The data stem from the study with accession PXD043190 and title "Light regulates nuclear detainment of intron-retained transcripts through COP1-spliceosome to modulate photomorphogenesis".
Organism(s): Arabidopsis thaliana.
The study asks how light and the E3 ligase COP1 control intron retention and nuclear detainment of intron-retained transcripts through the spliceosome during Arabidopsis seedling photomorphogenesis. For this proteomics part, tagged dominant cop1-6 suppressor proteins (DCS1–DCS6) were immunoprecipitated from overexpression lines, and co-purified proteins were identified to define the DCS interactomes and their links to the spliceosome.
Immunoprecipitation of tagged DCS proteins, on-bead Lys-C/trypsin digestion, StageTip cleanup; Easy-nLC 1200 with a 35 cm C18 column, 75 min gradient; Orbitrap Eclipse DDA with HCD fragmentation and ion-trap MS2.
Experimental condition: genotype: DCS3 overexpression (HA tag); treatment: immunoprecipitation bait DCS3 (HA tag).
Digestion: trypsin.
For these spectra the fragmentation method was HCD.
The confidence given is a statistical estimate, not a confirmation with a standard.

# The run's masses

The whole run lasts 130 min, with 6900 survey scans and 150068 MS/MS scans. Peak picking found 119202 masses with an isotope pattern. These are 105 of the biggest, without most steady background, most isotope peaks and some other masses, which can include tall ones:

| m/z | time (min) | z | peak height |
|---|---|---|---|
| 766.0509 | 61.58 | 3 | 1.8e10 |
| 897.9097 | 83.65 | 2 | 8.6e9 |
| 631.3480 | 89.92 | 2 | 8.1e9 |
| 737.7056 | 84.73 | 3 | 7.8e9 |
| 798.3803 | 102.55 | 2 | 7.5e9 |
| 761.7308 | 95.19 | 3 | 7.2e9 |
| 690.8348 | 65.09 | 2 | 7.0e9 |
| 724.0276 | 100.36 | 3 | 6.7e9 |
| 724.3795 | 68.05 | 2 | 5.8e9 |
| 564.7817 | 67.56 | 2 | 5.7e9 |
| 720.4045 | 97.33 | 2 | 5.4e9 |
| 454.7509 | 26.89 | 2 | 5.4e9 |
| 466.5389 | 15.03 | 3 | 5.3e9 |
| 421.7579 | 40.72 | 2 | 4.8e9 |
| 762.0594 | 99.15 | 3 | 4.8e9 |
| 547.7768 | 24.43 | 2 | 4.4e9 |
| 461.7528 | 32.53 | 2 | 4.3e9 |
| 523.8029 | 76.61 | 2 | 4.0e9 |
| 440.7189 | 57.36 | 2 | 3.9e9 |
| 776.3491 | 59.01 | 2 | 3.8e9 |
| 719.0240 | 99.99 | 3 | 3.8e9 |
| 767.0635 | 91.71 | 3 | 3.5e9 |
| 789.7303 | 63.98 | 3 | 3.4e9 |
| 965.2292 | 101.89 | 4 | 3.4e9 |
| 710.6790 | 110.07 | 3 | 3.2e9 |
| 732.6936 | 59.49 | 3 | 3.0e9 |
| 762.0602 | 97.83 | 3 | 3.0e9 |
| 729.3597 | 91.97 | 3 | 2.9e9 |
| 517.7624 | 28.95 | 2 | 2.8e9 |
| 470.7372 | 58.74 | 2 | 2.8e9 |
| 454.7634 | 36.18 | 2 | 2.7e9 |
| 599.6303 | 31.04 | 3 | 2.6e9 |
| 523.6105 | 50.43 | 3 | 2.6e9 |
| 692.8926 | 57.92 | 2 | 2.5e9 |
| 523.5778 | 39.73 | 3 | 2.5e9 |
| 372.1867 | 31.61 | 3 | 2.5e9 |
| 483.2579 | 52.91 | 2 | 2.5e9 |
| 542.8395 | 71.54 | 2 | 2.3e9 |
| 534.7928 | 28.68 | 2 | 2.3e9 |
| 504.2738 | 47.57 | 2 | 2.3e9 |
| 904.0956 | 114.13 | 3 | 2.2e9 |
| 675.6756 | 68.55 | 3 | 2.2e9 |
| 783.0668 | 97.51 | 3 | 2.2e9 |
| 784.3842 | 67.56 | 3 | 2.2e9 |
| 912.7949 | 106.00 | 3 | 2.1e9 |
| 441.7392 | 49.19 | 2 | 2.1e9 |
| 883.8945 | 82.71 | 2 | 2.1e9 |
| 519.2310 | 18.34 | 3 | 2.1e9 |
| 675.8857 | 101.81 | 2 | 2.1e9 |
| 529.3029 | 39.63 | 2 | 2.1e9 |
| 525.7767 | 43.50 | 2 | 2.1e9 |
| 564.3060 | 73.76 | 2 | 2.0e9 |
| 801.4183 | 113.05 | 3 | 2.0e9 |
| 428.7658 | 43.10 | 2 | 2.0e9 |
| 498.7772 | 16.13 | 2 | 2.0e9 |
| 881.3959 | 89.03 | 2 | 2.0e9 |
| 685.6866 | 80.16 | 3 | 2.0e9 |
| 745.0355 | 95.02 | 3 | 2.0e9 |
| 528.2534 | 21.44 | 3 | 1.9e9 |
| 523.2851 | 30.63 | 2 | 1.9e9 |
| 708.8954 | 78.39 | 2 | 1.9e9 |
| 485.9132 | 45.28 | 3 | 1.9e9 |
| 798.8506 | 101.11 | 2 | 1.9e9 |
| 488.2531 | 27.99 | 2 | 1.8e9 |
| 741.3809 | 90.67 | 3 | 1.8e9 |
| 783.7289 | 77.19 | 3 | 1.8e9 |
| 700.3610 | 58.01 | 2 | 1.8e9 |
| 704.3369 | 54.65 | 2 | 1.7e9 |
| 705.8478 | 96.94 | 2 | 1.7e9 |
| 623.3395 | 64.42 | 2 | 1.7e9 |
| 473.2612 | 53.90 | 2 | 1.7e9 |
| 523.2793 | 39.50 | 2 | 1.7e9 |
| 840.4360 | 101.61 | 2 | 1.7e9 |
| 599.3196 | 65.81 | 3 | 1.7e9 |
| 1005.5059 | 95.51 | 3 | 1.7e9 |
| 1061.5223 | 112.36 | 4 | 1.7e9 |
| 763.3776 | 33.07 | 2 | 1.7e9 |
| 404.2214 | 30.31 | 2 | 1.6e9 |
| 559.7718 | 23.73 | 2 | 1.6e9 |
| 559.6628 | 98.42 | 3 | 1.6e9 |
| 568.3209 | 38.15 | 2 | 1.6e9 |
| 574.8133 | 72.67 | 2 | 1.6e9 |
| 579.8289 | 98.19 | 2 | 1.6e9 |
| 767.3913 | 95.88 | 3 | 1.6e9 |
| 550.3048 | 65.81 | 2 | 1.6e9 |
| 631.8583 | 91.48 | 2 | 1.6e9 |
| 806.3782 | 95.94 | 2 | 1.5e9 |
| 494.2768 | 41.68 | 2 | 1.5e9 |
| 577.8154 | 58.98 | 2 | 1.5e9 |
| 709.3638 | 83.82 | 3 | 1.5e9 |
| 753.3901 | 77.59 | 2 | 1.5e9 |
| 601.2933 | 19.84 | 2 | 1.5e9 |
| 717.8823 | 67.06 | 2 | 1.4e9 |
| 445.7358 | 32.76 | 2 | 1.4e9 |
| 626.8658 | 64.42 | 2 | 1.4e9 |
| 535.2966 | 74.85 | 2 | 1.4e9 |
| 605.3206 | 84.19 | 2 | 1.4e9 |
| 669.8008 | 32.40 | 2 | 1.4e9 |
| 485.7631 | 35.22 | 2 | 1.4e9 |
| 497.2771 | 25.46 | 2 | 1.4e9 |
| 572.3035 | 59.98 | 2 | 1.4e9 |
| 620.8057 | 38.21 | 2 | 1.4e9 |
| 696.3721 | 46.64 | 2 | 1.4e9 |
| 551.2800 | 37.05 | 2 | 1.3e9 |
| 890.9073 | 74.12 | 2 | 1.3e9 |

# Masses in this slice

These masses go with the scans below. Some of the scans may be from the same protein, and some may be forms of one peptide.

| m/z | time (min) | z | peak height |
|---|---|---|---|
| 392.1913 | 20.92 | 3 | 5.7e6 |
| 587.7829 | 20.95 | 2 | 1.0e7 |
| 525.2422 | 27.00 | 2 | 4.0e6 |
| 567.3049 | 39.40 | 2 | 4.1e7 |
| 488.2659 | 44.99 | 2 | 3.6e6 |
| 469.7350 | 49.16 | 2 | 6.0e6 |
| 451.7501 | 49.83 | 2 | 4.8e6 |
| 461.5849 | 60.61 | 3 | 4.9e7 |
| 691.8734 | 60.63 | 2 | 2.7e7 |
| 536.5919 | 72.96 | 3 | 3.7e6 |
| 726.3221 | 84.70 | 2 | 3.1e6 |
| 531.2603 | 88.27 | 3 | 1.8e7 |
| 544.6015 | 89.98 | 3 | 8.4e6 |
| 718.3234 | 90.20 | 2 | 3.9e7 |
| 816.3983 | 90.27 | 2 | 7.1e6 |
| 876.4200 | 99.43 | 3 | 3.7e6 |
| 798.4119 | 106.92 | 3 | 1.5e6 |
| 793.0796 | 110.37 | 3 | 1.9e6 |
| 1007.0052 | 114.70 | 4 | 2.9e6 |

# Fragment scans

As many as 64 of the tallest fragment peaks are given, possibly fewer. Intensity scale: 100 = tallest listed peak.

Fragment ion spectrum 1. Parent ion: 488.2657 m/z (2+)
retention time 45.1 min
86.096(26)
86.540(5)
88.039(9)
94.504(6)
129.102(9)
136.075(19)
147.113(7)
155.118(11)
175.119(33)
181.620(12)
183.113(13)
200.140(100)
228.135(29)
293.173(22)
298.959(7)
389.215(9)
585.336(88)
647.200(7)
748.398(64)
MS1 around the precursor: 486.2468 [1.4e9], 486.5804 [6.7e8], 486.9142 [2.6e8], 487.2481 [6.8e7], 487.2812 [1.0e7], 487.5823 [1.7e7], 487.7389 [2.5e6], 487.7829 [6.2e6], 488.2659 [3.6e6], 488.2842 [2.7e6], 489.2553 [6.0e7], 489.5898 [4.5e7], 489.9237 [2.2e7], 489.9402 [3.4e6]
Candidates:
  NIYPVVDR: fair
Labelled peaks:
- 175.119: y_1 +R
- 389.215: y_3 +VD
- 585.336: y_5 +PV
- 293.173: y_5^2
- 748.398: y_6 +Y
- 228.135: b_2 +NI
- 200.140: a_2
- 86.096: imm. L/I
- 88.039: imm. D
- 136.075: imm. Y

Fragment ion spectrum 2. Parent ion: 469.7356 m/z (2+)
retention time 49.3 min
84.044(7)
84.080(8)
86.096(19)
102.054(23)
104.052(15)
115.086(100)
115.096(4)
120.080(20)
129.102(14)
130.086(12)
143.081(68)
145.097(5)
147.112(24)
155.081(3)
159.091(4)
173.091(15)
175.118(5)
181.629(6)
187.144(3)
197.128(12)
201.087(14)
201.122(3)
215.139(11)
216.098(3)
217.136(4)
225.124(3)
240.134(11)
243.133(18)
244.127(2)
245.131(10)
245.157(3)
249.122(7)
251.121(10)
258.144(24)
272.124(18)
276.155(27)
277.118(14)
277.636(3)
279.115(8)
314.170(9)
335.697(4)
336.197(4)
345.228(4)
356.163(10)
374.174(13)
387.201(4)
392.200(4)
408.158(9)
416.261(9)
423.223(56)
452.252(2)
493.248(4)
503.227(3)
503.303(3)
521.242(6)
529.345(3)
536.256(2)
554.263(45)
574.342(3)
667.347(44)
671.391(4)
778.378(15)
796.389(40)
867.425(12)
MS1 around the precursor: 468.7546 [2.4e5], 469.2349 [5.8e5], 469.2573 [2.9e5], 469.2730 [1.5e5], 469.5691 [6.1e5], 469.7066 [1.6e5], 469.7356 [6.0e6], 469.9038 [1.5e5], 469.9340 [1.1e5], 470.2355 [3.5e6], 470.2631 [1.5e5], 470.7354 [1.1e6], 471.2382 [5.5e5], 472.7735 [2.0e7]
Candidates:
  AAELMFEK: firm
Labelled peaks:
- 147.112: y_1 +K
- 276.155: y_2 +E
- 423.223: y_3 +F
- 554.263: y_4 +M
- 277.636: y_4^2
- 667.347: y_5 +L
- 796.389: y_6 +E
- 867.425: y_7 +A
- 143.081: b_2 +AA
- 272.124: b_3 +E
- 129.102: y_1-H2O
- 130.086: y_1-NH3
- 258.144: y_2-H2O
- 536.256: y_4-H2O
- 778.378: y_6-H2O
- 115.086: a_2
- 244.127: a_3
- 173.091: int(AE-CO)
- 201.087: int(AE)
- 215.139: int(EL-CO)
- 217.136: int(LM-CO)
- 225.124: int(EL-H2O)
- 243.133: int(EL)
- 245.131: int(LM)
- 249.122: int(FE-CO)
- 251.121: int(MF-CO)
- 277.118: int(FE)
- 279.115: int(MF)
- 314.170: int(AEL)
- 356.163: int(ELM-H2O)
- 374.174: int(ELM)
- 392.200: int(LMF)
- 408.158: int(MFE)
- 521.242: int(ELMF)
- 84.044: imm. E-H2O
- 84.080: imm. K-NH3
- 86.096: imm. L/I
- 102.054: imm. E
- 104.052: imm. M
- 120.080: imm. F

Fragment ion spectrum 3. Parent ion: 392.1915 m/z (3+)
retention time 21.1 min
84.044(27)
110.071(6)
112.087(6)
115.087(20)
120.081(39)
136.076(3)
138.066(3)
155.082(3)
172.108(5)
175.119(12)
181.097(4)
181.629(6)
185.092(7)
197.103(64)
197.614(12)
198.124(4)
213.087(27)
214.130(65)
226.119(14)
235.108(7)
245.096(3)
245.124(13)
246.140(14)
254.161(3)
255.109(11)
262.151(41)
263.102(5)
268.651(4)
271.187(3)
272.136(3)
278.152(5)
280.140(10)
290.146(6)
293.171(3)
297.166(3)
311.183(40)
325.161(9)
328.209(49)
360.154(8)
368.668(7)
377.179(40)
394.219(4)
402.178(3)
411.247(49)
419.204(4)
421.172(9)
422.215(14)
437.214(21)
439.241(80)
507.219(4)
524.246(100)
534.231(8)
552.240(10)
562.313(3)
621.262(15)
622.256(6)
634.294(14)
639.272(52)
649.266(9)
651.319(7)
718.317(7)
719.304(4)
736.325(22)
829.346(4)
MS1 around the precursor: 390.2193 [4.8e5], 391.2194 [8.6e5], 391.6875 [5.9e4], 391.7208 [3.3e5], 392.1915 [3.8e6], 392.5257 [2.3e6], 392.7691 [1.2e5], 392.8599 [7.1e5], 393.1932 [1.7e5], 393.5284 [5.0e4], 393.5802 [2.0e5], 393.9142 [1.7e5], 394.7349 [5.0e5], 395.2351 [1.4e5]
Candidates:
  GRPQPDFDRS: firm
Labelled peaks:
- 262.151: y_2 +RS
- 377.179: y_3 +D
- 524.246: y_4 +F
- 639.272: y_5 +D
- 736.325: y_6 +P
- 368.668: y_6^2
- 214.130: b_2 +GR
- 311.183: b_3 +P
- 439.241: b_4 +Q
- 268.651: b_5^2 +P
- 651.319: b_6 +D
- 245.124: y_2-NH3
- 360.154: y_3-NH3
- 507.219: y_4-NH3
- 621.262: y_5-H2O
- 718.317: y_6-H2O
- 719.304: y_6-NH3
- 197.103: b_2-NH3
- 293.171: b_3-H2O
- 422.215: b_4-NH3
- 634.294: b_6-NH3
- 411.247: a_4
- 185.092: int(PD-CO)
- 198.124: int(PQ-CO)
- 213.087: int(PD)
- 226.119: int(PQ)
- 235.108: int(DF-CO)
- 254.161: int(RP)
- 263.102: int(DF)
- 272.136: int(DR)
- 419.204: int(FDR)
- 534.231: int(DFDR)
- 84.044: imm. Q-NH3
- 112.087: imm. R-NH3
- 120.081: imm. F

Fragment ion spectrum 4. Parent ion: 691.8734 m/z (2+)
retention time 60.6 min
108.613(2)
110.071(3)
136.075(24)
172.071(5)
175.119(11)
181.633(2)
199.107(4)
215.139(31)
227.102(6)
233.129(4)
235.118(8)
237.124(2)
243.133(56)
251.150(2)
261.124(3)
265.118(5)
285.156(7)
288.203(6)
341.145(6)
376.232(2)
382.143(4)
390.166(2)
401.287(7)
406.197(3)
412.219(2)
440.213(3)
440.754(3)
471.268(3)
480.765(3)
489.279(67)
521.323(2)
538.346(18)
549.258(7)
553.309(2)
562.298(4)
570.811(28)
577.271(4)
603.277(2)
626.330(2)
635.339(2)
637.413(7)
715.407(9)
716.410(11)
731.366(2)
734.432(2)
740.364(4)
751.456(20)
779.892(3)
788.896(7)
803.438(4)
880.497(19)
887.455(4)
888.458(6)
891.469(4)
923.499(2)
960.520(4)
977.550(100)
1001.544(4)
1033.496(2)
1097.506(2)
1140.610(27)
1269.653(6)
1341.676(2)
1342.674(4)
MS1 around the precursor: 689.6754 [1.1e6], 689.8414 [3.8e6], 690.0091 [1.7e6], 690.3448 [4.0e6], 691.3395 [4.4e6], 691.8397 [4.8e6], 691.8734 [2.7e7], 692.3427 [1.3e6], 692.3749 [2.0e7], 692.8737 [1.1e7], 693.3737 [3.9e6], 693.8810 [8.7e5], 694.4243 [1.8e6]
Candidates:
  IEYPENVHLIR: firm
Labelled peaks:
- 175.119: y_1 +R
- 288.203: y_2 +I
- 401.287: y_3 +L
- 538.346: y_4 +H
- 637.413: y_5 +V
- 751.456: y_6 +N
- 376.232: y_6^2
- 880.497: y_7 +E
- 440.754: y_7^2
- 977.550: y_8 +P
- 489.279: y_8^2
- 1140.610: y_9 +Y
- 570.811: y_9^2
- 1269.653: y_10 +E
- 243.133: b_2 +IE
- 406.197: b_3 +Y
- 521.323: y_4-NH3
- 734.432: y_6-NH3
- 960.520: y_8-NH3
- 480.765: y_8-NH3^2
- 562.298: y_9-NH3^2
- 626.330: y_10-H2O^2
- 215.139: a_2
- 199.107: int(PE-CO)
- 227.102: int(PE)
- 233.129: int(YP-CO)
- 251.150: int(HL)
- 261.124: int(YP)
- 341.145: int(PEN)
- 390.166: int(EYP)
- 440.213: int(PENV)
- 577.271: int(PENVH)
- 110.071: imm. H
- 136.075: imm. Y

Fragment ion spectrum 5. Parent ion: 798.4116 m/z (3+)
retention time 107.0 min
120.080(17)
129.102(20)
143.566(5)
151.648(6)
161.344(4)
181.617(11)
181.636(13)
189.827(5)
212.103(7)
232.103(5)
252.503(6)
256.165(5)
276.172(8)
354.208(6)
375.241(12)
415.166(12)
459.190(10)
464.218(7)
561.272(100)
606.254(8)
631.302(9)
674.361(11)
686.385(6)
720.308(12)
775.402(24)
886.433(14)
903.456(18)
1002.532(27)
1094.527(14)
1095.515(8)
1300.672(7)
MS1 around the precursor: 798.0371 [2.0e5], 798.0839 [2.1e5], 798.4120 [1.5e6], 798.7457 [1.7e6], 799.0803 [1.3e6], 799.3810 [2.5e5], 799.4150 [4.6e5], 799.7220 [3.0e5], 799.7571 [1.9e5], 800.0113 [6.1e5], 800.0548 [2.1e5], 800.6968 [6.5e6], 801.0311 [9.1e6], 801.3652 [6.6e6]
Candidates:
  FKVPDVM[Oxidation]FNPSIVQTIPGMEK: firm
Labelled peaks:
- 464.218: y_4
- 561.272: y_5 +P
- 674.361: y_6 +I
- 775.402: y_7 +T
- 903.456: y_8 +Q
- 1002.532: y_9 +V
- 276.172: b_2 +FK
- 375.241: b_3 +V
- 686.385: b_6 +PDV
- 1094.527: b_9 +M[Oxidation]FN
- 129.102: y_1-H2O
- 886.433: y_8-NH3
- 631.302: b_11-NH3^2
- 212.103: int(NP)
- 415.166: int(PGME)
- 459.190: int(PDVM[Oxidation])
- 720.308: int(PDVM[Oxidation]FN)
- 120.080: imm. F

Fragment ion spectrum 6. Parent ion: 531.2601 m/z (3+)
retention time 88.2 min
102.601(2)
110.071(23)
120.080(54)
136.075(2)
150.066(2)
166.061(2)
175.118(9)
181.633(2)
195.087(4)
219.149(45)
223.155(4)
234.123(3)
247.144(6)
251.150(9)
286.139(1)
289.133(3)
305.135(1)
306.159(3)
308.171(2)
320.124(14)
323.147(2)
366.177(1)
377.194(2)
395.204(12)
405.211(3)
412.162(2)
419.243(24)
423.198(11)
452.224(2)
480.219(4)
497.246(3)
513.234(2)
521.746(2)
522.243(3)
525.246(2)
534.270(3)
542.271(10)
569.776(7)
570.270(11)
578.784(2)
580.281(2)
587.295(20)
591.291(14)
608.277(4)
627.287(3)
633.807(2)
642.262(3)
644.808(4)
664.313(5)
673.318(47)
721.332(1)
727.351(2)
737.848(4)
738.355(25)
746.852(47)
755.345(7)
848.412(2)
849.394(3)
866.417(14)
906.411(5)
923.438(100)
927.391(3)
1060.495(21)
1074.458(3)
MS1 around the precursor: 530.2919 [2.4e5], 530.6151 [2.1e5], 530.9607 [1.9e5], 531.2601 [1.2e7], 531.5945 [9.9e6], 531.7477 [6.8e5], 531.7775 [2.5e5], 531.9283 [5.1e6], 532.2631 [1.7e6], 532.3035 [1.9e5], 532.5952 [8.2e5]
Candidates:
  VFGDLHGQFGDLMR: firm
Labelled peaks:
- 175.118: y_1 +R
- 306.159: y_2 +M
- 419.243: y_3 +L
- 534.270: y_4 +D
- 591.291: y_5 +G
- 738.355: y_6 +F
- 866.417: y_7 +Q
- 923.438: y_8 +G
- 1060.495: y_9 +H
- 587.295: y_10^2 +L
- 644.808: y_11^2 +D
- 673.318: y_12^2 +G
- 746.852: y_13^2 +F
- 247.144: b_2 +VF
- 289.133: y_2-NH3
- 721.332: y_6-NH3
- 848.412: y_7-H2O
- 849.394: y_7-NH3
- 906.411: y_8-NH3
- 521.746: y_9-H2O^2
- 522.243: y_9-NH3^2
- 578.784: y_10-NH3^2
- 664.313: y_12-H2O^2
- 737.848: y_13-H2O^2
- 219.149: a_2
- 195.087: int(HG)
- 223.155: int(LH-CO)
- 251.150: int(LH)
- 286.139: int(GDL)
- 308.171: int(LHG)
- 320.124: int(FGD)
- 323.147: int(HGQ)
- 366.177: int(DLH)
- 423.198: int(GDLH)
- 110.071: imm. H
- 120.080: imm. F

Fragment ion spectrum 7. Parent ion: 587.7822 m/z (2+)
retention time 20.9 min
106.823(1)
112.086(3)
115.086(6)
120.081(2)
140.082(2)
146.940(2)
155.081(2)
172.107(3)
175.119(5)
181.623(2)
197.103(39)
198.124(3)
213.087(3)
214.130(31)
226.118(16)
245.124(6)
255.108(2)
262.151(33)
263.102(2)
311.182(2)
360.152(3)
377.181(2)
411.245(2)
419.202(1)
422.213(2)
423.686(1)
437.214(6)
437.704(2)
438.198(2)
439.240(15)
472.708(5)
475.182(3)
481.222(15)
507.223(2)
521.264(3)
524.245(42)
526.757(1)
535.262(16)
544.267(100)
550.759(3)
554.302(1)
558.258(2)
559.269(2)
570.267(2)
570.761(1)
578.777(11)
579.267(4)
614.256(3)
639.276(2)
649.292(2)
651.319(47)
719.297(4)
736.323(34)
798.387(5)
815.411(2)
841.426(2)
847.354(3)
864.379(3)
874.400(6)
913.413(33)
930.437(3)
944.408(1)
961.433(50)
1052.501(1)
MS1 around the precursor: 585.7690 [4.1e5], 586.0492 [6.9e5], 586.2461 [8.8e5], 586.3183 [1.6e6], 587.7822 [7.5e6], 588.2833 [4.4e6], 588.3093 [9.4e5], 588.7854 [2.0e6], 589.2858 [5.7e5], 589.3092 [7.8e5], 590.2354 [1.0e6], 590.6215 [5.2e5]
Same neutral mass as scan 3, in a different charge state and at about the same time. Recurring here: that scan's b_3, b_4, b_6, y_2, y_3, y_4, y_5 and y_6.
Candidates:
  GRPQPDFDRS: firm
Labelled peaks:
- 262.151: y_2 +RS
- 377.181: y_3 +D
- 524.245: y_4 +F
- 639.276: y_5 +D
- 736.323: y_6 +P
- 864.379: y_7 +Q
- 961.433: y_8 +P
- 481.222: y_8^2
- 559.269: y_9^2 +R
- 214.130: b_2 +GR
- 311.182: b_3 +P
- 439.240: b_4 +Q
- 651.319: b_6 +PD
- 798.387: b_7 +F
- 913.413: b_8 +D
- 535.262: b_9^2 +R
- 245.124: y_2-NH3
- 360.152: y_3-NH3
- 507.223: y_4-NH3
- 719.297: y_6-NH3
- 847.354: y_7-NH3
- 423.686: y_7-H2O^2
- 944.408: y_8-NH3
- 472.708: y_8-NH3^2
- 550.759: y_9-NH3^2
- 197.103: b_2-NH3
- 422.213: b_4-NH3
- 411.245: a_4
- 578.777: precursor-H2O^2
- 579.267: precursor-NH3^2
- 198.124: int(PQ-CO)
- 213.087: int(PD)
- 226.118: int(PQ)
- 263.102: int(DF)
- 419.202: int(FDR)
- 438.198: int(PQPD)
- 475.182: int(PDFD)
- 112.086: imm. R-NH3
- 120.081: imm. F

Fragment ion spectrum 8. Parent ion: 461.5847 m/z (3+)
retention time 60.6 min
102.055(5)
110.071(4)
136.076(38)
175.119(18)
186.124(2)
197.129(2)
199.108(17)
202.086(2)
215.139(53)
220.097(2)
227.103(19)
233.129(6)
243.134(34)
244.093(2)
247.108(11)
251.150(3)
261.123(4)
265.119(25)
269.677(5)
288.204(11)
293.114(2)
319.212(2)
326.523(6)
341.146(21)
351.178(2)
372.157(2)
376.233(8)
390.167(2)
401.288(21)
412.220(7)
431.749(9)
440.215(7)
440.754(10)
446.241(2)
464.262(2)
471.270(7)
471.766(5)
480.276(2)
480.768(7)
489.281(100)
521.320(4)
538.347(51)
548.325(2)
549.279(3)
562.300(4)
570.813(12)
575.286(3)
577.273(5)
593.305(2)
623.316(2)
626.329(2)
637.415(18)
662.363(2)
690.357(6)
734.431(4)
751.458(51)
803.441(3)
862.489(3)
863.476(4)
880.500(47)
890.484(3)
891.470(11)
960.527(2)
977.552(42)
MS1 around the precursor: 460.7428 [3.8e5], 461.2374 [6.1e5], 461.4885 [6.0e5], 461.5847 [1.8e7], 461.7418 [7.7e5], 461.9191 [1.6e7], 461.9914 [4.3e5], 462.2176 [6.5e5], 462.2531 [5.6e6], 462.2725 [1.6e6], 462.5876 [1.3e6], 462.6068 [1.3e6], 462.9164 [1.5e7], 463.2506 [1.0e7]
The same neutral mass as scan 4, at another charge and at about the same time. Shared peaks include scan 4's y_5, y_6, y_6^2, y_7, y_7^2, y_8, y_8^2 and y_9^2.
Candidates:
  IEYPENVHLIR: firm
Labelled peaks:
- 175.119: y_1 +R
- 288.204: y_2 +I
- 401.288: y_3 +L
- 538.347: y_4 +H
- 269.677: y_4^2
- 637.415: y_5 +V
- 319.212: y_5^2
- 751.458: y_6 +N
- 376.233: y_6^2
- 880.500: y_7 +E
- 440.754: y_7^2
- 977.552: y_8 +P
- 489.281: y_8^2
- 326.523: y_8^3
- 570.813: y_9^2 +Y
- 243.134: b_2 +IE
- 521.320: y_4-NH3
- 734.431: y_6-NH3
- 862.489: y_7-H2O
- 863.476: y_7-NH3
- 431.749: y_7-H2O^2
- 960.527: y_8-NH3
- 480.276: y_8-H2O^2
- 480.768: y_8-NH3^2
- 562.300: y_9-NH3^2
- 626.329: y_10-H2O^2
- 215.139: a_2
- 199.108: int(PE-CO)
- 227.103: int(PE)
- 233.129: int(YP-CO)
- 244.093: int(EN)
- 251.150: int(HL)
- 261.123: int(YP)
- 265.119: int(EY-CO)
- 293.114: int(EY)
- 341.146: int(PEN)
- 351.178: int(NVH)
- 372.157: int(EYP-H2O)
- 390.167: int(EYP)
- 440.215: int(PENV)
- 464.262: int(NVHL)
- 577.273: int(PENVH)
- 690.357: int(PENVHL)
- 102.055: imm. E
- 110.071: imm. H
- 136.076: imm. Y

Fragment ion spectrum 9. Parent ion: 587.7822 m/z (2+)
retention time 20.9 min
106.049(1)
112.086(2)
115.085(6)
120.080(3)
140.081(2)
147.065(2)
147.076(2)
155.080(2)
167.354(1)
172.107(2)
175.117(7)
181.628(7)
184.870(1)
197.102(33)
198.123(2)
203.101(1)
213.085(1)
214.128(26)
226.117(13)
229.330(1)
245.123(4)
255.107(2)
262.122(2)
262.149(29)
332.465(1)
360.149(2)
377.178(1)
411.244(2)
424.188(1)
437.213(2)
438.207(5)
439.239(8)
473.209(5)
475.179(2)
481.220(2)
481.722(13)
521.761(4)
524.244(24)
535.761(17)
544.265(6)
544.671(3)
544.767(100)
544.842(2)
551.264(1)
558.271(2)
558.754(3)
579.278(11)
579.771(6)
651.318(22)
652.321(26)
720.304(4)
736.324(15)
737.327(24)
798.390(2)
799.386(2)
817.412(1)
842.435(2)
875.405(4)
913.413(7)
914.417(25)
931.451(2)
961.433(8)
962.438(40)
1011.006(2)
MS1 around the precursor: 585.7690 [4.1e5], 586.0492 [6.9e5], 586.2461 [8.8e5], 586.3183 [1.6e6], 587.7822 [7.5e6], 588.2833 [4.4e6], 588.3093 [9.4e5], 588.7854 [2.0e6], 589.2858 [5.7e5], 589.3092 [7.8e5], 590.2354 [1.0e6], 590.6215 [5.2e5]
The same precursor as scan 7 and at about the same time. The peaks in common include scan 7's b_7, b_8, y_2, y_3, y_4, y_6, y_8 and y_8^2.
Candidates:
  GRPQPDFDRS: firm
Labelled peaks:
- 106.049: y_1 +S
- 262.149: y_2 +R
- 377.178: y_3 +D
- 524.244: y_4 +F
- 736.324: y_6 +PD
- 961.433: y_8 +PQ
- 481.220: y_8^2
- 214.128: b_2 +GR
- 439.239: b_4 +PQ
- 651.318: b_6 +PD
- 798.390: b_7 +F
- 913.413: b_8 +D
- 245.123: y_2-NH3
- 360.149: y_3-NH3
- 197.102: b_2-NH3
- 411.244: a_4
- 475.179: int(PDFD)
- 112.086: imm. R-NH3
- 120.080: imm. F

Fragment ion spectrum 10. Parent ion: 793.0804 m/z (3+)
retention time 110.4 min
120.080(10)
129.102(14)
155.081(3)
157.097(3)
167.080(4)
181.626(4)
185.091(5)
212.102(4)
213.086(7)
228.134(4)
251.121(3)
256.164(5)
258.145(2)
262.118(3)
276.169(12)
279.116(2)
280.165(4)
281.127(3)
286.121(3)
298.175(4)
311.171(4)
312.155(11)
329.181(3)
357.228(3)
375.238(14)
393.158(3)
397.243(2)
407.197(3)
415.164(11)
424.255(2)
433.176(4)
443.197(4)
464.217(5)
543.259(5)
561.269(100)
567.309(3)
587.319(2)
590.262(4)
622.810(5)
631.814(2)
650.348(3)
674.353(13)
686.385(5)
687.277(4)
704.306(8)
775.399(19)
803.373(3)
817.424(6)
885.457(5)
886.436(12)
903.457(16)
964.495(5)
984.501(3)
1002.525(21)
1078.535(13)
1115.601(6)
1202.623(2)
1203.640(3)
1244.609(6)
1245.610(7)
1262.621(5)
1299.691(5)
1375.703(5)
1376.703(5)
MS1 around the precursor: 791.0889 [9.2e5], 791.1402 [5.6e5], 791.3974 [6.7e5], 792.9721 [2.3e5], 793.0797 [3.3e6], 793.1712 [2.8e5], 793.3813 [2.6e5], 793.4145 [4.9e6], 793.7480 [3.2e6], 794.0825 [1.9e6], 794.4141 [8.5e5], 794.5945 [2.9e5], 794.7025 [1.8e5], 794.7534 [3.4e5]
Relative to scan 5, this peptide measures about 15.99 Da lighter. Shared peaks include that scan's b_3, b_6, y_4, y_5, y_6, y_7, y_8 and y_9. Moved by the same mass: scan 5's b_9 to 1078.535.
Candidates:
  FKVPDVMFNPSIVQTIPGMEK: firm
Labelled peaks:
- 407.197: y_3 +MEK
- 464.217: y_4 +G
- 561.269: y_5 +P
- 674.353: y_6 +I
- 775.399: y_7 +T
- 903.457: y_8 +Q
- 1002.525: y_9 +V
- 1115.601: y_10 +I
- 1299.691: y_12 +PS
- 650.348: y_12^2
- 276.169: b_2 +FK
- 375.238: b_3 +V
- 587.319: b_5 +PD
- 686.385: b_6 +V
- 817.424: b_7 +M
- 964.495: b_8 +F
- 1078.535: b_9 +N
- 1262.621: b_11 +PS
- 631.814: b_11^2
- 1375.703: b_12 +I
- 129.102: y_1-H2O
- 258.145: y_2-H2O
- 543.259: y_5-H2O
- 886.436: y_8-NH3
- 357.228: b_3-H2O
- 228.134: b_4-NH3^2
- 1244.609: b_11-H2O
- 622.810: b_11-H2O^2
- 155.081: int(PG)
- 157.097: int(PS-CO)
- 167.080: int(PS-H2O)
- 185.091: int(PS)
- 212.102: int(NP)
- 213.086: int(PD)
- 251.121: int(MF-CO)
- 262.118: int(FN)
- 279.116: int(MF)
- 280.165: int(PSI-H2O)
- 286.121: int(PGM)
- 298.175: int(PSI)
- 311.171: int(VQT-H2O)
- 312.155: int(VPD)
- 329.181: int(VQT)
- 393.158: int(MFN)
- 397.243: int(PSIV)
- 415.164: int(PGME)
- 443.197: int(PDVM)
- 590.262: int(PDVMF)
- 704.306: int(PDVMFN)
- 120.080: imm. F
- 1245.610: b_11-H2O iso1
- 1376.703: b_12 iso1

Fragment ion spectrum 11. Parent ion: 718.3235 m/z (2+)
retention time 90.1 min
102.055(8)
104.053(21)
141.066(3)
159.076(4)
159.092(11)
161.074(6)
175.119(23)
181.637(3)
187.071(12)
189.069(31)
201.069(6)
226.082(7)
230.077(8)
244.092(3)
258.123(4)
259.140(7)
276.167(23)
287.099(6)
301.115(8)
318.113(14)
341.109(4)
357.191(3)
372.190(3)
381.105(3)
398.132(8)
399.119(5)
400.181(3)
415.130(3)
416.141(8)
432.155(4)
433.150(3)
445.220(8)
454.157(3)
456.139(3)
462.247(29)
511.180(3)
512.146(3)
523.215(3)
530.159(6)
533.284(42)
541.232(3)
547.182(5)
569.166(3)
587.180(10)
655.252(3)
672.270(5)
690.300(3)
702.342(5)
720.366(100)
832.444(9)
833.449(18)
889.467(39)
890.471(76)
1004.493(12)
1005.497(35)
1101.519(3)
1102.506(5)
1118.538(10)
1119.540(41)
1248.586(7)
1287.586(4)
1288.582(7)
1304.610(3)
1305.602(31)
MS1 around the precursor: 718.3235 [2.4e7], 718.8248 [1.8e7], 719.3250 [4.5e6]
Candidates:
  MGENDGIWAWTR: firm
Labelled peaks:
- 175.119: y_1 +R
- 276.167: y_2 +T
- 462.247: y_3 +W
- 533.284: y_4 +A
- 832.444: y_6 +IW
- 889.467: y_7 +G
- 1004.493: y_8 +D
- 1118.538: y_9 +N
- 1304.610: y_11 +GE
- 189.069: b_2 +MG
- 318.113: b_3 +E
- 432.155: b_4 +N
- 547.182: b_5 +D
- 259.140: y_2-NH3
- 445.220: y_3-NH3
- 702.342: y_5-NH3
- 1101.519: y_9-NH3
- 1287.586: y_11-NH3
- 415.130: b_4-NH3
- 530.159: b_5-NH3
- 587.180: b_6-NH3
- 161.074: a_2
- 159.076: int(GE-CO)
- 187.071: int(GE)
- 226.082: int(EN-H2O)
- 230.077: int(ND)
- 244.092: int(EN)
- 258.123: int(WA)
- 287.099: int(NDG)
- 301.115: int(GEN)
- 357.191: int(GIW)
- 400.181: int(NDGI)
- 416.141: int(GEND)
- 102.055: imm. E
- 104.053: imm. M
- 159.092: imm. W

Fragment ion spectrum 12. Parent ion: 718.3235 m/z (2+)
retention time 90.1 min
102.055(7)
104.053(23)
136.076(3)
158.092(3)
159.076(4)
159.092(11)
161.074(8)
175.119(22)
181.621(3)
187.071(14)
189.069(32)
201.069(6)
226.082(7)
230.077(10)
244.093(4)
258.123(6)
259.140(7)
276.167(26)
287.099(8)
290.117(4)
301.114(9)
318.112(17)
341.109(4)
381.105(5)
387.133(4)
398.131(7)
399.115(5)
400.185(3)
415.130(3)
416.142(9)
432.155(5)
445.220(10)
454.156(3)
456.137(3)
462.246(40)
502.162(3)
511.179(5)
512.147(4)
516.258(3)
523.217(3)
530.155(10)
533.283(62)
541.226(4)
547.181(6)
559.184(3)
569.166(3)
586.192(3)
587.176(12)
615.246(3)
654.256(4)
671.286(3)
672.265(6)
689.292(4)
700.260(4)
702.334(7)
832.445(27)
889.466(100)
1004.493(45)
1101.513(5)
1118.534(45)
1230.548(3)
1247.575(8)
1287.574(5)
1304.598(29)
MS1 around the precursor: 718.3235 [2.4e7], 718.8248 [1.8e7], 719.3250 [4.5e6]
Same precursor as scan 11 and at about the same time. The peaks in common include scan 11's y_2, y_3, y_4, y_6, y_7, y_8, y_9 and y_11.
Candidates:
  MGENDGIWAWTR: firm
Labelled peaks:
- 175.119: y_1 +R
- 276.167: y_2 +T
- 462.246: y_3 +W
- 533.283: y_4 +A
- 832.445: y_6 +IW
- 889.466: y_7 +G
- 1004.493: y_8 +D
- 1118.534: y_9 +N
- 1247.575: y_10 +E
- 1304.598: y_11 +G
- 189.069: b_2 +MG
- 318.112: b_3 +E
- 432.155: b_4 +N
- 547.181: b_5 +D
- 158.092: y_1-NH3
- 259.140: y_2-NH3
- 445.220: y_3-NH3
- 516.258: y_4-NH3
- 702.334: y_5-NH3
- 1101.513: y_9-NH3
- 1230.548: y_10-NH3
- 1287.574: y_11-NH3
- 415.130: b_4-NH3
- 530.155: b_5-NH3
- 586.192: b_6-H2O
- 587.176: b_6-NH3
- 700.260: b_7-NH3
- 161.074: a_2
- 290.117: a_3
- 159.076: int(GE-CO)
- 187.071: int(GE)
- 226.082: int(EN-H2O)
- 230.077: int(ND)
- 244.093: int(EN)
- 258.123: int(WA)
- 287.099: int(NDG)
- 301.114: int(GEN)
- 400.185: int(NDGI)
- 416.142: int(GEND)
- 102.055: imm. E
- 104.053: imm. M
- 159.092: imm. W

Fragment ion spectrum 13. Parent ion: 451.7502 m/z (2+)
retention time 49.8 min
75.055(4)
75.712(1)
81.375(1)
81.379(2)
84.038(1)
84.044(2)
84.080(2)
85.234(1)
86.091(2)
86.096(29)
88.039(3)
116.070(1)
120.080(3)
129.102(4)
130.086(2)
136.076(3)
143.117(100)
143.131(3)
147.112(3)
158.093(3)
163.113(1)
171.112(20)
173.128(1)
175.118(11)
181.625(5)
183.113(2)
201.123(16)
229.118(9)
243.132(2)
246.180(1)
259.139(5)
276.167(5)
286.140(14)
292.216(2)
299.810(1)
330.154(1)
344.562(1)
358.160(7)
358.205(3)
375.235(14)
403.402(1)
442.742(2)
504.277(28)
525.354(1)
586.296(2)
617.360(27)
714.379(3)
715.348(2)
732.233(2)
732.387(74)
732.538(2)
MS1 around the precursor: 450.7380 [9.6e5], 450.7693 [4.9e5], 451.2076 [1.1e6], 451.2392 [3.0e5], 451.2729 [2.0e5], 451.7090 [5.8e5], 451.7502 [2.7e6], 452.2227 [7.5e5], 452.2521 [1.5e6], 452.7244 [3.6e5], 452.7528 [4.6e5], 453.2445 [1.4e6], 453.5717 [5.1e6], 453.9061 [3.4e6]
Candidates:
  GIDLEVTR: firm
Labelled peaks:
- 175.118: y_1 +R
- 276.167: y_2 +T
- 375.235: y_3 +V
- 504.277: y_4 +E
- 617.360: y_5 +L
- 732.387: y_6 +D
- 171.112: b_2 +GI
- 286.140: b_3 +D
- 158.093: y_1-NH3
- 259.139: y_2-NH3
- 358.205: y_3-NH3
- 714.379: y_6-H2O
- 143.117: a_2
- 442.742: precursor-H2O^2
- 173.128: int(VT-CO)
- 183.113: int(VT-H2O)
- 201.123: int(VT)
- 229.118: int(ID)
- 243.132: int(LE)
- 358.160: int(DLE)
- 84.044: imm. E-H2O
- 86.096: imm. L/I
- 88.039: imm. D

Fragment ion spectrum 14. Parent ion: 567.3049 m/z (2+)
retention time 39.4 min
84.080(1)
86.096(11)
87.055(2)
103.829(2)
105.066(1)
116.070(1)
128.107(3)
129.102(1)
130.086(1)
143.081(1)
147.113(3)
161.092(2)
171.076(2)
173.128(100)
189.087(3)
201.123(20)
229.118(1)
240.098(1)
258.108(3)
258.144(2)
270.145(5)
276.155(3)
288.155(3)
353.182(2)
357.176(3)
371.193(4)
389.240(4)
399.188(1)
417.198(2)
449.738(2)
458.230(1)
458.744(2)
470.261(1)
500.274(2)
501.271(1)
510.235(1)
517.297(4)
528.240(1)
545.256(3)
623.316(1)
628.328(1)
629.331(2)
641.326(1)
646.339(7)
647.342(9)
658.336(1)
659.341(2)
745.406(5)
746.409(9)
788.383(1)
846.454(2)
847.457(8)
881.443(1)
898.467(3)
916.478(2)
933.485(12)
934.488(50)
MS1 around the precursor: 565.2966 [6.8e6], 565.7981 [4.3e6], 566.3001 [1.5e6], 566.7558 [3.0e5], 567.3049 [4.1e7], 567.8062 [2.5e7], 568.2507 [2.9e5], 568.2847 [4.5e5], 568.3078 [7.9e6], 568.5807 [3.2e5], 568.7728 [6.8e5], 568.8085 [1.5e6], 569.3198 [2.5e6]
Candidates:
  SISTVEQIEK: firm
Labelled peaks:
- 147.113: y_1 +K
- 276.155: y_2 +E
- 389.240: y_3 +I
- 517.297: y_4 +Q
- 646.339: y_5 +E
- 745.406: y_6 +V
- 846.454: y_7 +T
- 933.485: y_8 +S
- 201.123: b_2 +SI
- 288.155: b_3 +S
- 129.102: y_1-H2O
- 130.086: y_1-NH3
- 258.144: y_2-H2O
- 500.274: y_4-NH3
- 628.328: y_5-H2O
- 270.145: b_3-H2O
- 371.193: b_4-H2O
- 470.261: b_5-H2O
- 173.128: a_2
- 161.092: int(ST-CO)
- 171.076: int(ST-H2O)
- 189.087: int(ST)
- 229.118: int(VE)
- 240.098: int(EQ-H2O)
- 258.108: int(EQ)
- 357.176: int(VEQ)
- 417.198: int(STVE)
- 84.080: imm. K-NH3
- 86.096: imm. L/I

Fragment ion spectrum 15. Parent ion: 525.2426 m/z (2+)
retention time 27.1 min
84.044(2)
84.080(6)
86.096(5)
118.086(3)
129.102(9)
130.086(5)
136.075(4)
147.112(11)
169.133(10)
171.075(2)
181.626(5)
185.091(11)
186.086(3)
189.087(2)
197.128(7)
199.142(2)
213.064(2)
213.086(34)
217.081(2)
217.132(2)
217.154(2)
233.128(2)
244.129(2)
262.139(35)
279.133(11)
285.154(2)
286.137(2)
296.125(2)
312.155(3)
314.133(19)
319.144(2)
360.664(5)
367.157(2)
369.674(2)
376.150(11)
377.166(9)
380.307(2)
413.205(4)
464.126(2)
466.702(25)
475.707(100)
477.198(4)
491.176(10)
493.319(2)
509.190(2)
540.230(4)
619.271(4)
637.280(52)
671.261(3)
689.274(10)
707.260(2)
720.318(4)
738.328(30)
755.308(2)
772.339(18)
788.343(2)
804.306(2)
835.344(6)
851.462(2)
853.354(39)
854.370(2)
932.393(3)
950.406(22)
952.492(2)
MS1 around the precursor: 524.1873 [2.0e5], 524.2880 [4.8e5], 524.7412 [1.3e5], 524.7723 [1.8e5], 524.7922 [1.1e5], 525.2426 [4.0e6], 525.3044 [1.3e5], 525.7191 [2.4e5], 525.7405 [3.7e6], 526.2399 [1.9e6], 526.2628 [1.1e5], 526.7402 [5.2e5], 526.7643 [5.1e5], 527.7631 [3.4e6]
Candidates:
  VPDTPYDDK: firm
Labelled peaks:
- 147.112: y_1 +K
- 262.139: y_2 +D
- 377.166: y_3 +D
- 540.230: y_4 +Y
- 637.280: y_5 +P
- 319.144: y_5^2
- 738.328: y_6 +T
- 853.354: y_7 +D
- 950.406: y_8 +P
- 475.707: y_8^2
- 197.128: b_2 +VP
- 312.155: b_3 +D
- 413.205: b_4 +T
- 788.343: b_7 +PYD
- 129.102: y_1-H2O
- 130.086: y_1-NH3
- 244.129: y_2-H2O
- 619.271: y_5-H2O
- 720.318: y_6-H2O
- 360.664: y_6-H2O^2
- 835.344: y_7-H2O
- 932.393: y_8-H2O
- 466.702: y_8-H2O^2
- 169.133: a_2
- 185.091: int(PD-CO)
- 189.087: int(DT-CO)
- 213.086: int(PD)
- 217.081: int(DT)
- 296.125: int(PDT-H2O)
- 314.133: int(PDT)
- 376.150: int(PYD)
- 477.198: int(DTPY)
- 491.176: int(PYDD)
- 689.274: int(PDTPYD)
- 84.080: imm. K-NH3
- 136.075: imm. Y

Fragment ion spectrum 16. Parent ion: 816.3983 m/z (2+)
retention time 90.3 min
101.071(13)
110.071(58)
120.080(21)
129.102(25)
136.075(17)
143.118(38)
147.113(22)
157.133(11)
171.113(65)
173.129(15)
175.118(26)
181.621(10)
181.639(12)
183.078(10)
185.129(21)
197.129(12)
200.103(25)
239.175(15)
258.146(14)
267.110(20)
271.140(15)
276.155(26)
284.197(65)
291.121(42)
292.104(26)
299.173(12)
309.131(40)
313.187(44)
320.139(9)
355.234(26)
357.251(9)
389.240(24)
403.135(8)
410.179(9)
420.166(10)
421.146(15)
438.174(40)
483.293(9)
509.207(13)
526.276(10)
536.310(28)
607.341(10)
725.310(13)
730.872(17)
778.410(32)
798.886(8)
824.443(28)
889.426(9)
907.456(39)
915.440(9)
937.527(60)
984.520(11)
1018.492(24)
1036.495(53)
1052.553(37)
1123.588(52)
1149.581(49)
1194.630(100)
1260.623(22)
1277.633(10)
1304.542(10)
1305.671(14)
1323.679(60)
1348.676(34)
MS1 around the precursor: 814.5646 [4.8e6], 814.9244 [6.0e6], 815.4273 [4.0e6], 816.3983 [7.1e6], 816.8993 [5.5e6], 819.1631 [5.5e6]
Candidates:
  GNHEAADINALFGFR: firm
Labelled peaks:
- 175.118: y_1 +R
- 526.276: y_4 +FGF
- 824.443: y_7 +NAL
- 937.527: y_8 +I
- 1052.553: y_9 +D
- 1123.588: y_10 +A
- 1194.630: y_11 +A
- 1323.679: y_12 +E
- 730.872: y_13^2 +H
- 309.131: b_3 +GNH
- 438.174: b_4 +E
- 509.207: b_5 +A
- 1305.671: y_12-H2O
- 291.121: b_3-H2O
- 292.104: b_3-NH3
- 420.166: b_4-H2O
- 421.146: b_4-NH3
- 410.179: a_4
- 157.133: int(AL-CO)
- 185.129: int(AL)
- 267.110: int(HE)
- 299.173: int(INA)
- 110.071: imm. H
- 120.080: imm. F

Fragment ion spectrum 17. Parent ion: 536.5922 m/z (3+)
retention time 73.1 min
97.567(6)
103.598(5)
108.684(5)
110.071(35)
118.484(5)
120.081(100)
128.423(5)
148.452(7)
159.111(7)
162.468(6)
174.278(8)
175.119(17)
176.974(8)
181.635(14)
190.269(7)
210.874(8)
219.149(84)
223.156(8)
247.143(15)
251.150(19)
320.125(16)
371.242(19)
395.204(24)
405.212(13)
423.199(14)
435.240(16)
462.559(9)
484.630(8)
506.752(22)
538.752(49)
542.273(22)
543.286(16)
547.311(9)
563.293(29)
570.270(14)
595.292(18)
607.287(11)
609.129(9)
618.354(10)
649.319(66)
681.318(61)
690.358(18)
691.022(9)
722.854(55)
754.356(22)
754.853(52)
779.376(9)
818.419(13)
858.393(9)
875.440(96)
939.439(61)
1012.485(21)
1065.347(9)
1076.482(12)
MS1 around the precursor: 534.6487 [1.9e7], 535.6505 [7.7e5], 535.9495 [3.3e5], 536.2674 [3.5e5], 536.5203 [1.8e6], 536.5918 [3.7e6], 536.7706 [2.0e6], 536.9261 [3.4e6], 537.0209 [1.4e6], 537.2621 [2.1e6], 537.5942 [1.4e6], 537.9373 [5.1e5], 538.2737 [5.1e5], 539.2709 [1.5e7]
Relative to scan 6, the neutral mass is about 16.00 Da heavier. The peaks in common include that scan's b_2 and y_1. Moved by the same mass: scan 6's y_3 to 435.240, y_5 to 607.287, y_6 to 754.356, y_8 to 939.439, y_9 to 1076.482.
Candidates:
  VFGDLHGQFGDLM[Oxidation]R: firm
Labelled peaks:
- 175.119: y_1 +R
- 435.240: y_3 +LM[Oxidation]
- 607.287: y_5 +GD
- 754.356: y_6 +F
- 939.439: y_8 +GQ
- 1076.482: y_9 +H
- 538.752: y_9^2
- 595.292: y_10^2 +L
- 681.318: y_12^2 +GD
- 754.853: y_13^2 +F
- 247.143: b_2 +VF
- 371.242: y_3-CH4SO
- 543.286: y_5-CH4SO
- 690.358: y_6-CH4SO
- 818.419: y_7-CH4SO
- 875.440: y_8-CH4SO
- 506.752: y_9-CH4SO^2
- 563.293: y_10-CH4SO^2
- 649.319: y_12-CH4SO^2
- 722.854: y_13-CH4SO^2
- 219.149: a_2
- 223.156: int(LH-CO)
- 251.150: int(LH)
- 320.125: int(FGD)
- 423.199: int(GDLH)
- 110.071: imm. H
- 120.081: imm. F

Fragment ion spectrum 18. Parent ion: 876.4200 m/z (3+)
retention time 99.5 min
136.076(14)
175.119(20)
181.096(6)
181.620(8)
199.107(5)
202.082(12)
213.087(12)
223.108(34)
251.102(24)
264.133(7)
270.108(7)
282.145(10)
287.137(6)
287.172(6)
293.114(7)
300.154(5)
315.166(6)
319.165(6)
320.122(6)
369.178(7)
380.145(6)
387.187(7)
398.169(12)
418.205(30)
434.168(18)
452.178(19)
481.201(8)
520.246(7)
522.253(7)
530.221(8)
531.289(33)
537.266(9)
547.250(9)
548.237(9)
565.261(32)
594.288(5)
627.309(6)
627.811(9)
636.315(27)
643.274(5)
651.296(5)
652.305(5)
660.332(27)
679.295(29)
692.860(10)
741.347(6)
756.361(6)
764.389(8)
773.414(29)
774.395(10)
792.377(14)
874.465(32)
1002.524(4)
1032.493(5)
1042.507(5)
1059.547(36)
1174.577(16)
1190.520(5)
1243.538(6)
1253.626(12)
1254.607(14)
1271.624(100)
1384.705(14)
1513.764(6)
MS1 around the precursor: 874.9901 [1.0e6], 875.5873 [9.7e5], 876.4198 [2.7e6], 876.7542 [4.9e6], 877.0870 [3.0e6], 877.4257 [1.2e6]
Candidates:
  SYSNIPTTSYELPDGQTLEIGADR: firm
Labelled peaks:
- 175.119: y_1 +R
- 181.096: y_3^2 +AD
- 418.205: y_4 +G
- 531.289: y_5 +I
- 660.332: y_6 +E
- 773.414: y_7 +L
- 874.465: y_8 +T
- 1002.524: y_9 +Q
- 1059.547: y_10 +G
- 1174.577: y_11 +D
- 1271.624: y_12 +P
- 636.315: y_12^2
- 1384.705: y_13 +L
- 692.860: y_13^2
- 1513.764: y_14 +E
- 251.102: b_2 +SY
- 452.178: b_4 +SN
- 565.261: b_5 +I
- 1243.538: b_11
- 1042.507: y_10-NH3
- 1253.626: y_12-H2O
- 1254.607: y_12-NH3
- 627.309: y_12-H2O^2
- 320.122: b_3-H2O
- 434.168: b_4-H2O
- 547.250: b_5-H2O
- 548.237: b_5-NH3
- 223.108: a_2
- 537.266: a_5
- 199.107: int(PT)
- 202.082: int(SN)
- 213.087: int(PD)
- 270.108: int(PDG)
- 282.145: int(PTT-H2O)
- 287.137: int(GQT)
- 293.114: int(YE)
- 300.154: int(PTT)
- 315.166: int(SNI)
- 380.145: int(SYE)
- 387.187: int(PTTS)
- 398.169: int(PDGQ)
- 679.295: int(PTTSYE)
- 136.076: imm. Y
- 627.811: y_12-H2O^2 iso1

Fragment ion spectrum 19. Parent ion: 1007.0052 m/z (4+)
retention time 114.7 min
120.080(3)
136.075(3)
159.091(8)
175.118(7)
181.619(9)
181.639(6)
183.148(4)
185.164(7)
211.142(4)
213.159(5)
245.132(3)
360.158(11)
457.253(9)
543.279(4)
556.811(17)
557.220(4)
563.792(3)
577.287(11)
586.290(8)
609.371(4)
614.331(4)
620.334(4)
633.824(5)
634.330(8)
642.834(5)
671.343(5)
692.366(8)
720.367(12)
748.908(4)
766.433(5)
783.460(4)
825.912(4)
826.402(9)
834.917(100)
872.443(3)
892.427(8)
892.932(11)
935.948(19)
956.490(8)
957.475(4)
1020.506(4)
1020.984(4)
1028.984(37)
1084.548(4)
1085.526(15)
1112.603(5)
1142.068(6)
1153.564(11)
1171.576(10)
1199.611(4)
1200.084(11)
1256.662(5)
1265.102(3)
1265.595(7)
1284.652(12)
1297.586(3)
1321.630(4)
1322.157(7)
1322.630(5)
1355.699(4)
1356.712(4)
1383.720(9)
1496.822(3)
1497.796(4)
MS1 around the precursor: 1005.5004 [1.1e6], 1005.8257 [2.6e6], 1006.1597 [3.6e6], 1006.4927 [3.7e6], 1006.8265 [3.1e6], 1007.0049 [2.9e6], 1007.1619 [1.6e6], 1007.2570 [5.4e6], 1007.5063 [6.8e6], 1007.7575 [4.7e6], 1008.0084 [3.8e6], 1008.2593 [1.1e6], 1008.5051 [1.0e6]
Candidates:
  IERPITMDAGSLVLMDLLWSDPTENDSIEGLRPNAR: firm
Labelled peaks:
- 175.118: y_1 +R
- 457.253: y_4 +PNA
- 783.460: y_7 +GLR
- 1112.603: y_10 +SIE
- 556.811: y_10^2
- 614.331: y_11^2 +D
- 671.343: y_12^2 +N
- 834.917: y_15^2 +PTE
- 892.427: y_16^2 +D
- 935.948: y_17^2 +S
- 1028.984: y_18^2 +W
- 1085.526: y_19^2 +L
- 1142.068: y_20^2 +L
- 1265.102: y_22^2 +MD
- 1321.630: y_23^2 +L
- 609.371: b_5
- 956.490: b_8 +TMD
- 1084.548: b_10 +AG
- 1171.576: b_11 +S
- 586.290: b_11^2
- 1284.652: b_12 +L
- 642.834: b_12^2
- 1383.720: b_13 +V
- 692.366: b_13^2
- 1496.822: b_14 +L
- 748.908: b_14^2
- 766.433: y_7-NH3
- 825.912: y_15-H2O^2
- 826.402: y_15-NH3^2
- 1153.564: b_11-H2O
- 577.287: b_11-H2O^2
- 633.824: b_12-H2O^2
- 1256.662: a_12
- 183.148: int(PI-CO)
- 185.164: int(LV-CO)
- 211.142: int(PI)
- 213.159: int(LV)
- 245.132: int(LM)
- 360.158: int(LMD)
- 557.220: int(PTEND)
- 159.091: imm. W
- 892.932: y_16^2 iso1
- 1265.595: y_22^2 iso1

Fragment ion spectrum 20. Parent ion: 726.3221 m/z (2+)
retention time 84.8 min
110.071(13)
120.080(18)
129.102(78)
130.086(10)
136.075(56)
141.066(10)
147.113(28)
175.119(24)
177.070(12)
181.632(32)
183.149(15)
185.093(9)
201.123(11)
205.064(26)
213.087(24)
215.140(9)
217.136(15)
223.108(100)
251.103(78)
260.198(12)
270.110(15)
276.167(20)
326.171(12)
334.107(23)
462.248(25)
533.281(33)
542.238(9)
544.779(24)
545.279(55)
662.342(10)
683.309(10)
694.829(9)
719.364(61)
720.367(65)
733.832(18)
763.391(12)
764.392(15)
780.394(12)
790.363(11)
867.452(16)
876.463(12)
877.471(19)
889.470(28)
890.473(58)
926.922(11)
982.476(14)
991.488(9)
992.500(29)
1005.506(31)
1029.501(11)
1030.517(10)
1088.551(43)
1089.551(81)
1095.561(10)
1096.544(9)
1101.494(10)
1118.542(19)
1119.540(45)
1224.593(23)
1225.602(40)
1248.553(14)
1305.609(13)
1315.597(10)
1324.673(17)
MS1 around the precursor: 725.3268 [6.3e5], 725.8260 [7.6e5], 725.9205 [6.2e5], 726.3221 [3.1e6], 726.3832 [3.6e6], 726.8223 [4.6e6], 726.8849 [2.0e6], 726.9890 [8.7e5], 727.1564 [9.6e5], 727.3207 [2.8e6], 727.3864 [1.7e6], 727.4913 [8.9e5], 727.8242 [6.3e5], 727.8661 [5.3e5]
Compared with scan 11, this peptide measures about 16.00 Da heavier. The peaks in common include that scan's y_1, y_2, y_3, y_4, y_7 and y_9. Shifted by that mass: that scan's b_2 to 205.064, b_3 to 334.107.
Candidates:
  M[Oxidation]GENDGIWAWTR: firm
Labelled peaks:
- 175.119: y_1 +R
- 276.167: y_2 +T
- 462.248: y_3 +W
- 533.281: y_4 +A
- 719.364: y_5 +W
- 889.470: y_7 +GI
- 1118.542: y_9 +ND
- 205.064: b_2 +M[Oxidation]G
- 334.107: b_3 +E
- 141.066: b_2-CH4SO
- 270.110: b_3-CH4SO
- 177.070: a_2

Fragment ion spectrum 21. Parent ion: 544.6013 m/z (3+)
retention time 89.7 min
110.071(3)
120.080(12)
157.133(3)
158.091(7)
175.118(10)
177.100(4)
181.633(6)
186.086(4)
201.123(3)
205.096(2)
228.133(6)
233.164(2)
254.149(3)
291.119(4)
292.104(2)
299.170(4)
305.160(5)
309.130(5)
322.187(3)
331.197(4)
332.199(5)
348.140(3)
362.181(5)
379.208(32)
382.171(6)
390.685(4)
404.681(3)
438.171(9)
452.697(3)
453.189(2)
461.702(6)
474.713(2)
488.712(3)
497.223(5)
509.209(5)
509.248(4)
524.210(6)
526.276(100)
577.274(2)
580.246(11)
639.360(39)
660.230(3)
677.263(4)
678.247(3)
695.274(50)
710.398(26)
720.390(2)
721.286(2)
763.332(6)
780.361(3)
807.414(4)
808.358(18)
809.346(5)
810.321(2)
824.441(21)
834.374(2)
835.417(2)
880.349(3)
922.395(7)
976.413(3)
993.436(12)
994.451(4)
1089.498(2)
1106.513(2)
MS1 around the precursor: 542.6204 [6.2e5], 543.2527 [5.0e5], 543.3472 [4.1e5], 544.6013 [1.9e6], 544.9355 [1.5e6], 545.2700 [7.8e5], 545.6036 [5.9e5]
Same neutral mass as scan 16, in a different charge state. Shared peaks include that scan's b_3, b_4, b_5, y_1, y_4 and y_7.
Candidates:
  GNHEAADINALFGFR: firm
Labelled peaks:
- 175.118: y_1 +R
- 322.187: y_2 +F
- 379.208: y_3 +G
- 526.276: y_4 +F
- 639.360: y_5 +L
- 710.398: y_6 +A
- 824.441: y_7 +N
- 309.130: b_3 +GNH
- 438.171: b_4 +E
- 509.209: b_5 +A
- 580.246: b_6 +A
- 695.274: b_7 +D
- 348.140: b_7^2
- 808.358: b_8 +I
- 404.681: b_8^2
- 922.395: b_9 +N
- 461.702: b_9^2
- 993.436: b_10 +A
- 497.223: b_10^2
- 1106.513: b_11 +L
- 158.091: y_1-NH3
- 305.160: y_2-NH3
- 362.181: y_3-NH3
- 509.248: y_4-NH3
- 807.414: y_7-NH3
- 291.119: b_3-H2O
- 292.104: b_3-NH3
- 677.263: b_7-H2O
- 678.247: b_7-NH3
- 452.697: b_9-H2O^2
- 453.189: b_9-NH3^2
- 976.413: b_10-NH3
- 488.712: b_10-NH3^2
- 1089.498: b_11-NH3
- 780.361: a_8
- 177.100: int(FG-CO)
- 186.086: int(NA)
- 205.096: int(FG)
- 228.133: int(IN)
- 299.170: int(INA)
- 332.199: int(ALF)
- 110.071: imm. H
- 120.080: imm. F

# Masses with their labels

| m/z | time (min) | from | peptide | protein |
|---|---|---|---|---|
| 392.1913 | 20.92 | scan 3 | GRPQPDFDRS | BSL1 |
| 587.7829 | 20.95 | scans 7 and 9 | GRPQPDFDRS | BSL1 |
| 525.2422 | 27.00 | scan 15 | VPDTPYDDK | ARP4 |
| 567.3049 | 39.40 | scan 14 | SISTVEQIEK | BSL1 |
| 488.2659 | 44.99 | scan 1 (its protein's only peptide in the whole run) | NIYPVVDR (uncertain) | ITPK4, if the peptide is right (rests on one peptide) |
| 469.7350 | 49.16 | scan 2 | AAELMFEK | ARP4 |
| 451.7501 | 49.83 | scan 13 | GIDLEVTR | Tetratricopeptide repeat (TPR)-like superfamily protein (F4IBX5) |
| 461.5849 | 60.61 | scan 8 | IEYPENVHLIR | BSL1 |
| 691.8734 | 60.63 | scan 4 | IEYPENVHLIR | BSL1 |
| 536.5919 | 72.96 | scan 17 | VFGDLHGQFGDLM[Oxidation]R | BSL1 |
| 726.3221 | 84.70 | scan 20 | M[Oxidation]GENDGIWAWTR | BSL1 |
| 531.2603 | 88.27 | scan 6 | VFGDLHGQFGDLMR | BSL1 |
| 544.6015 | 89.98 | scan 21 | GNHEAADINALFGFR | BSL1 (or a close relative) |
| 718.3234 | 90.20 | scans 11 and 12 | MGENDGIWAWTR | BSL1 |
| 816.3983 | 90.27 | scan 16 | GNHEAADINALFGFR | BSL1 (or a close relative) |
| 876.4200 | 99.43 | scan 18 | SYSNIPTTSYELPDGQTLEIGADR | ARP4 |
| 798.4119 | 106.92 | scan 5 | FKVPDVM[Oxidation]FNPSIVQTIPGMEK | ARP4 |
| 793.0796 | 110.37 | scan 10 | FKVPDVMFNPSIVQTIPGMEK | ARP4 |
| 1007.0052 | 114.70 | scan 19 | IERPITMDAGSLVLMDLLWSDPTENDSIEGLRPNAR | BSL1 |

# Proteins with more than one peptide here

- Scans 2, 5, 10, 15 and 18: 4 peptides of Actin-related protein 4 (ARP4, Q84M92). These scans cover residues 143-150 and 273-326 of its 441 residues.
- Scans 3, 4, 6, 7, 8, 9, 11, 12, 14, 16, 17, 19, 20 and 21: 7 peptides of Serine/threonine-protein phosphatase BSL1 (BSL1, Q8L7U5). These scans cover residues 581-594, 638-663, 670-681, 709-754 and 867-876 of its 881 residues. 1 of the peptides could also come from a close relative.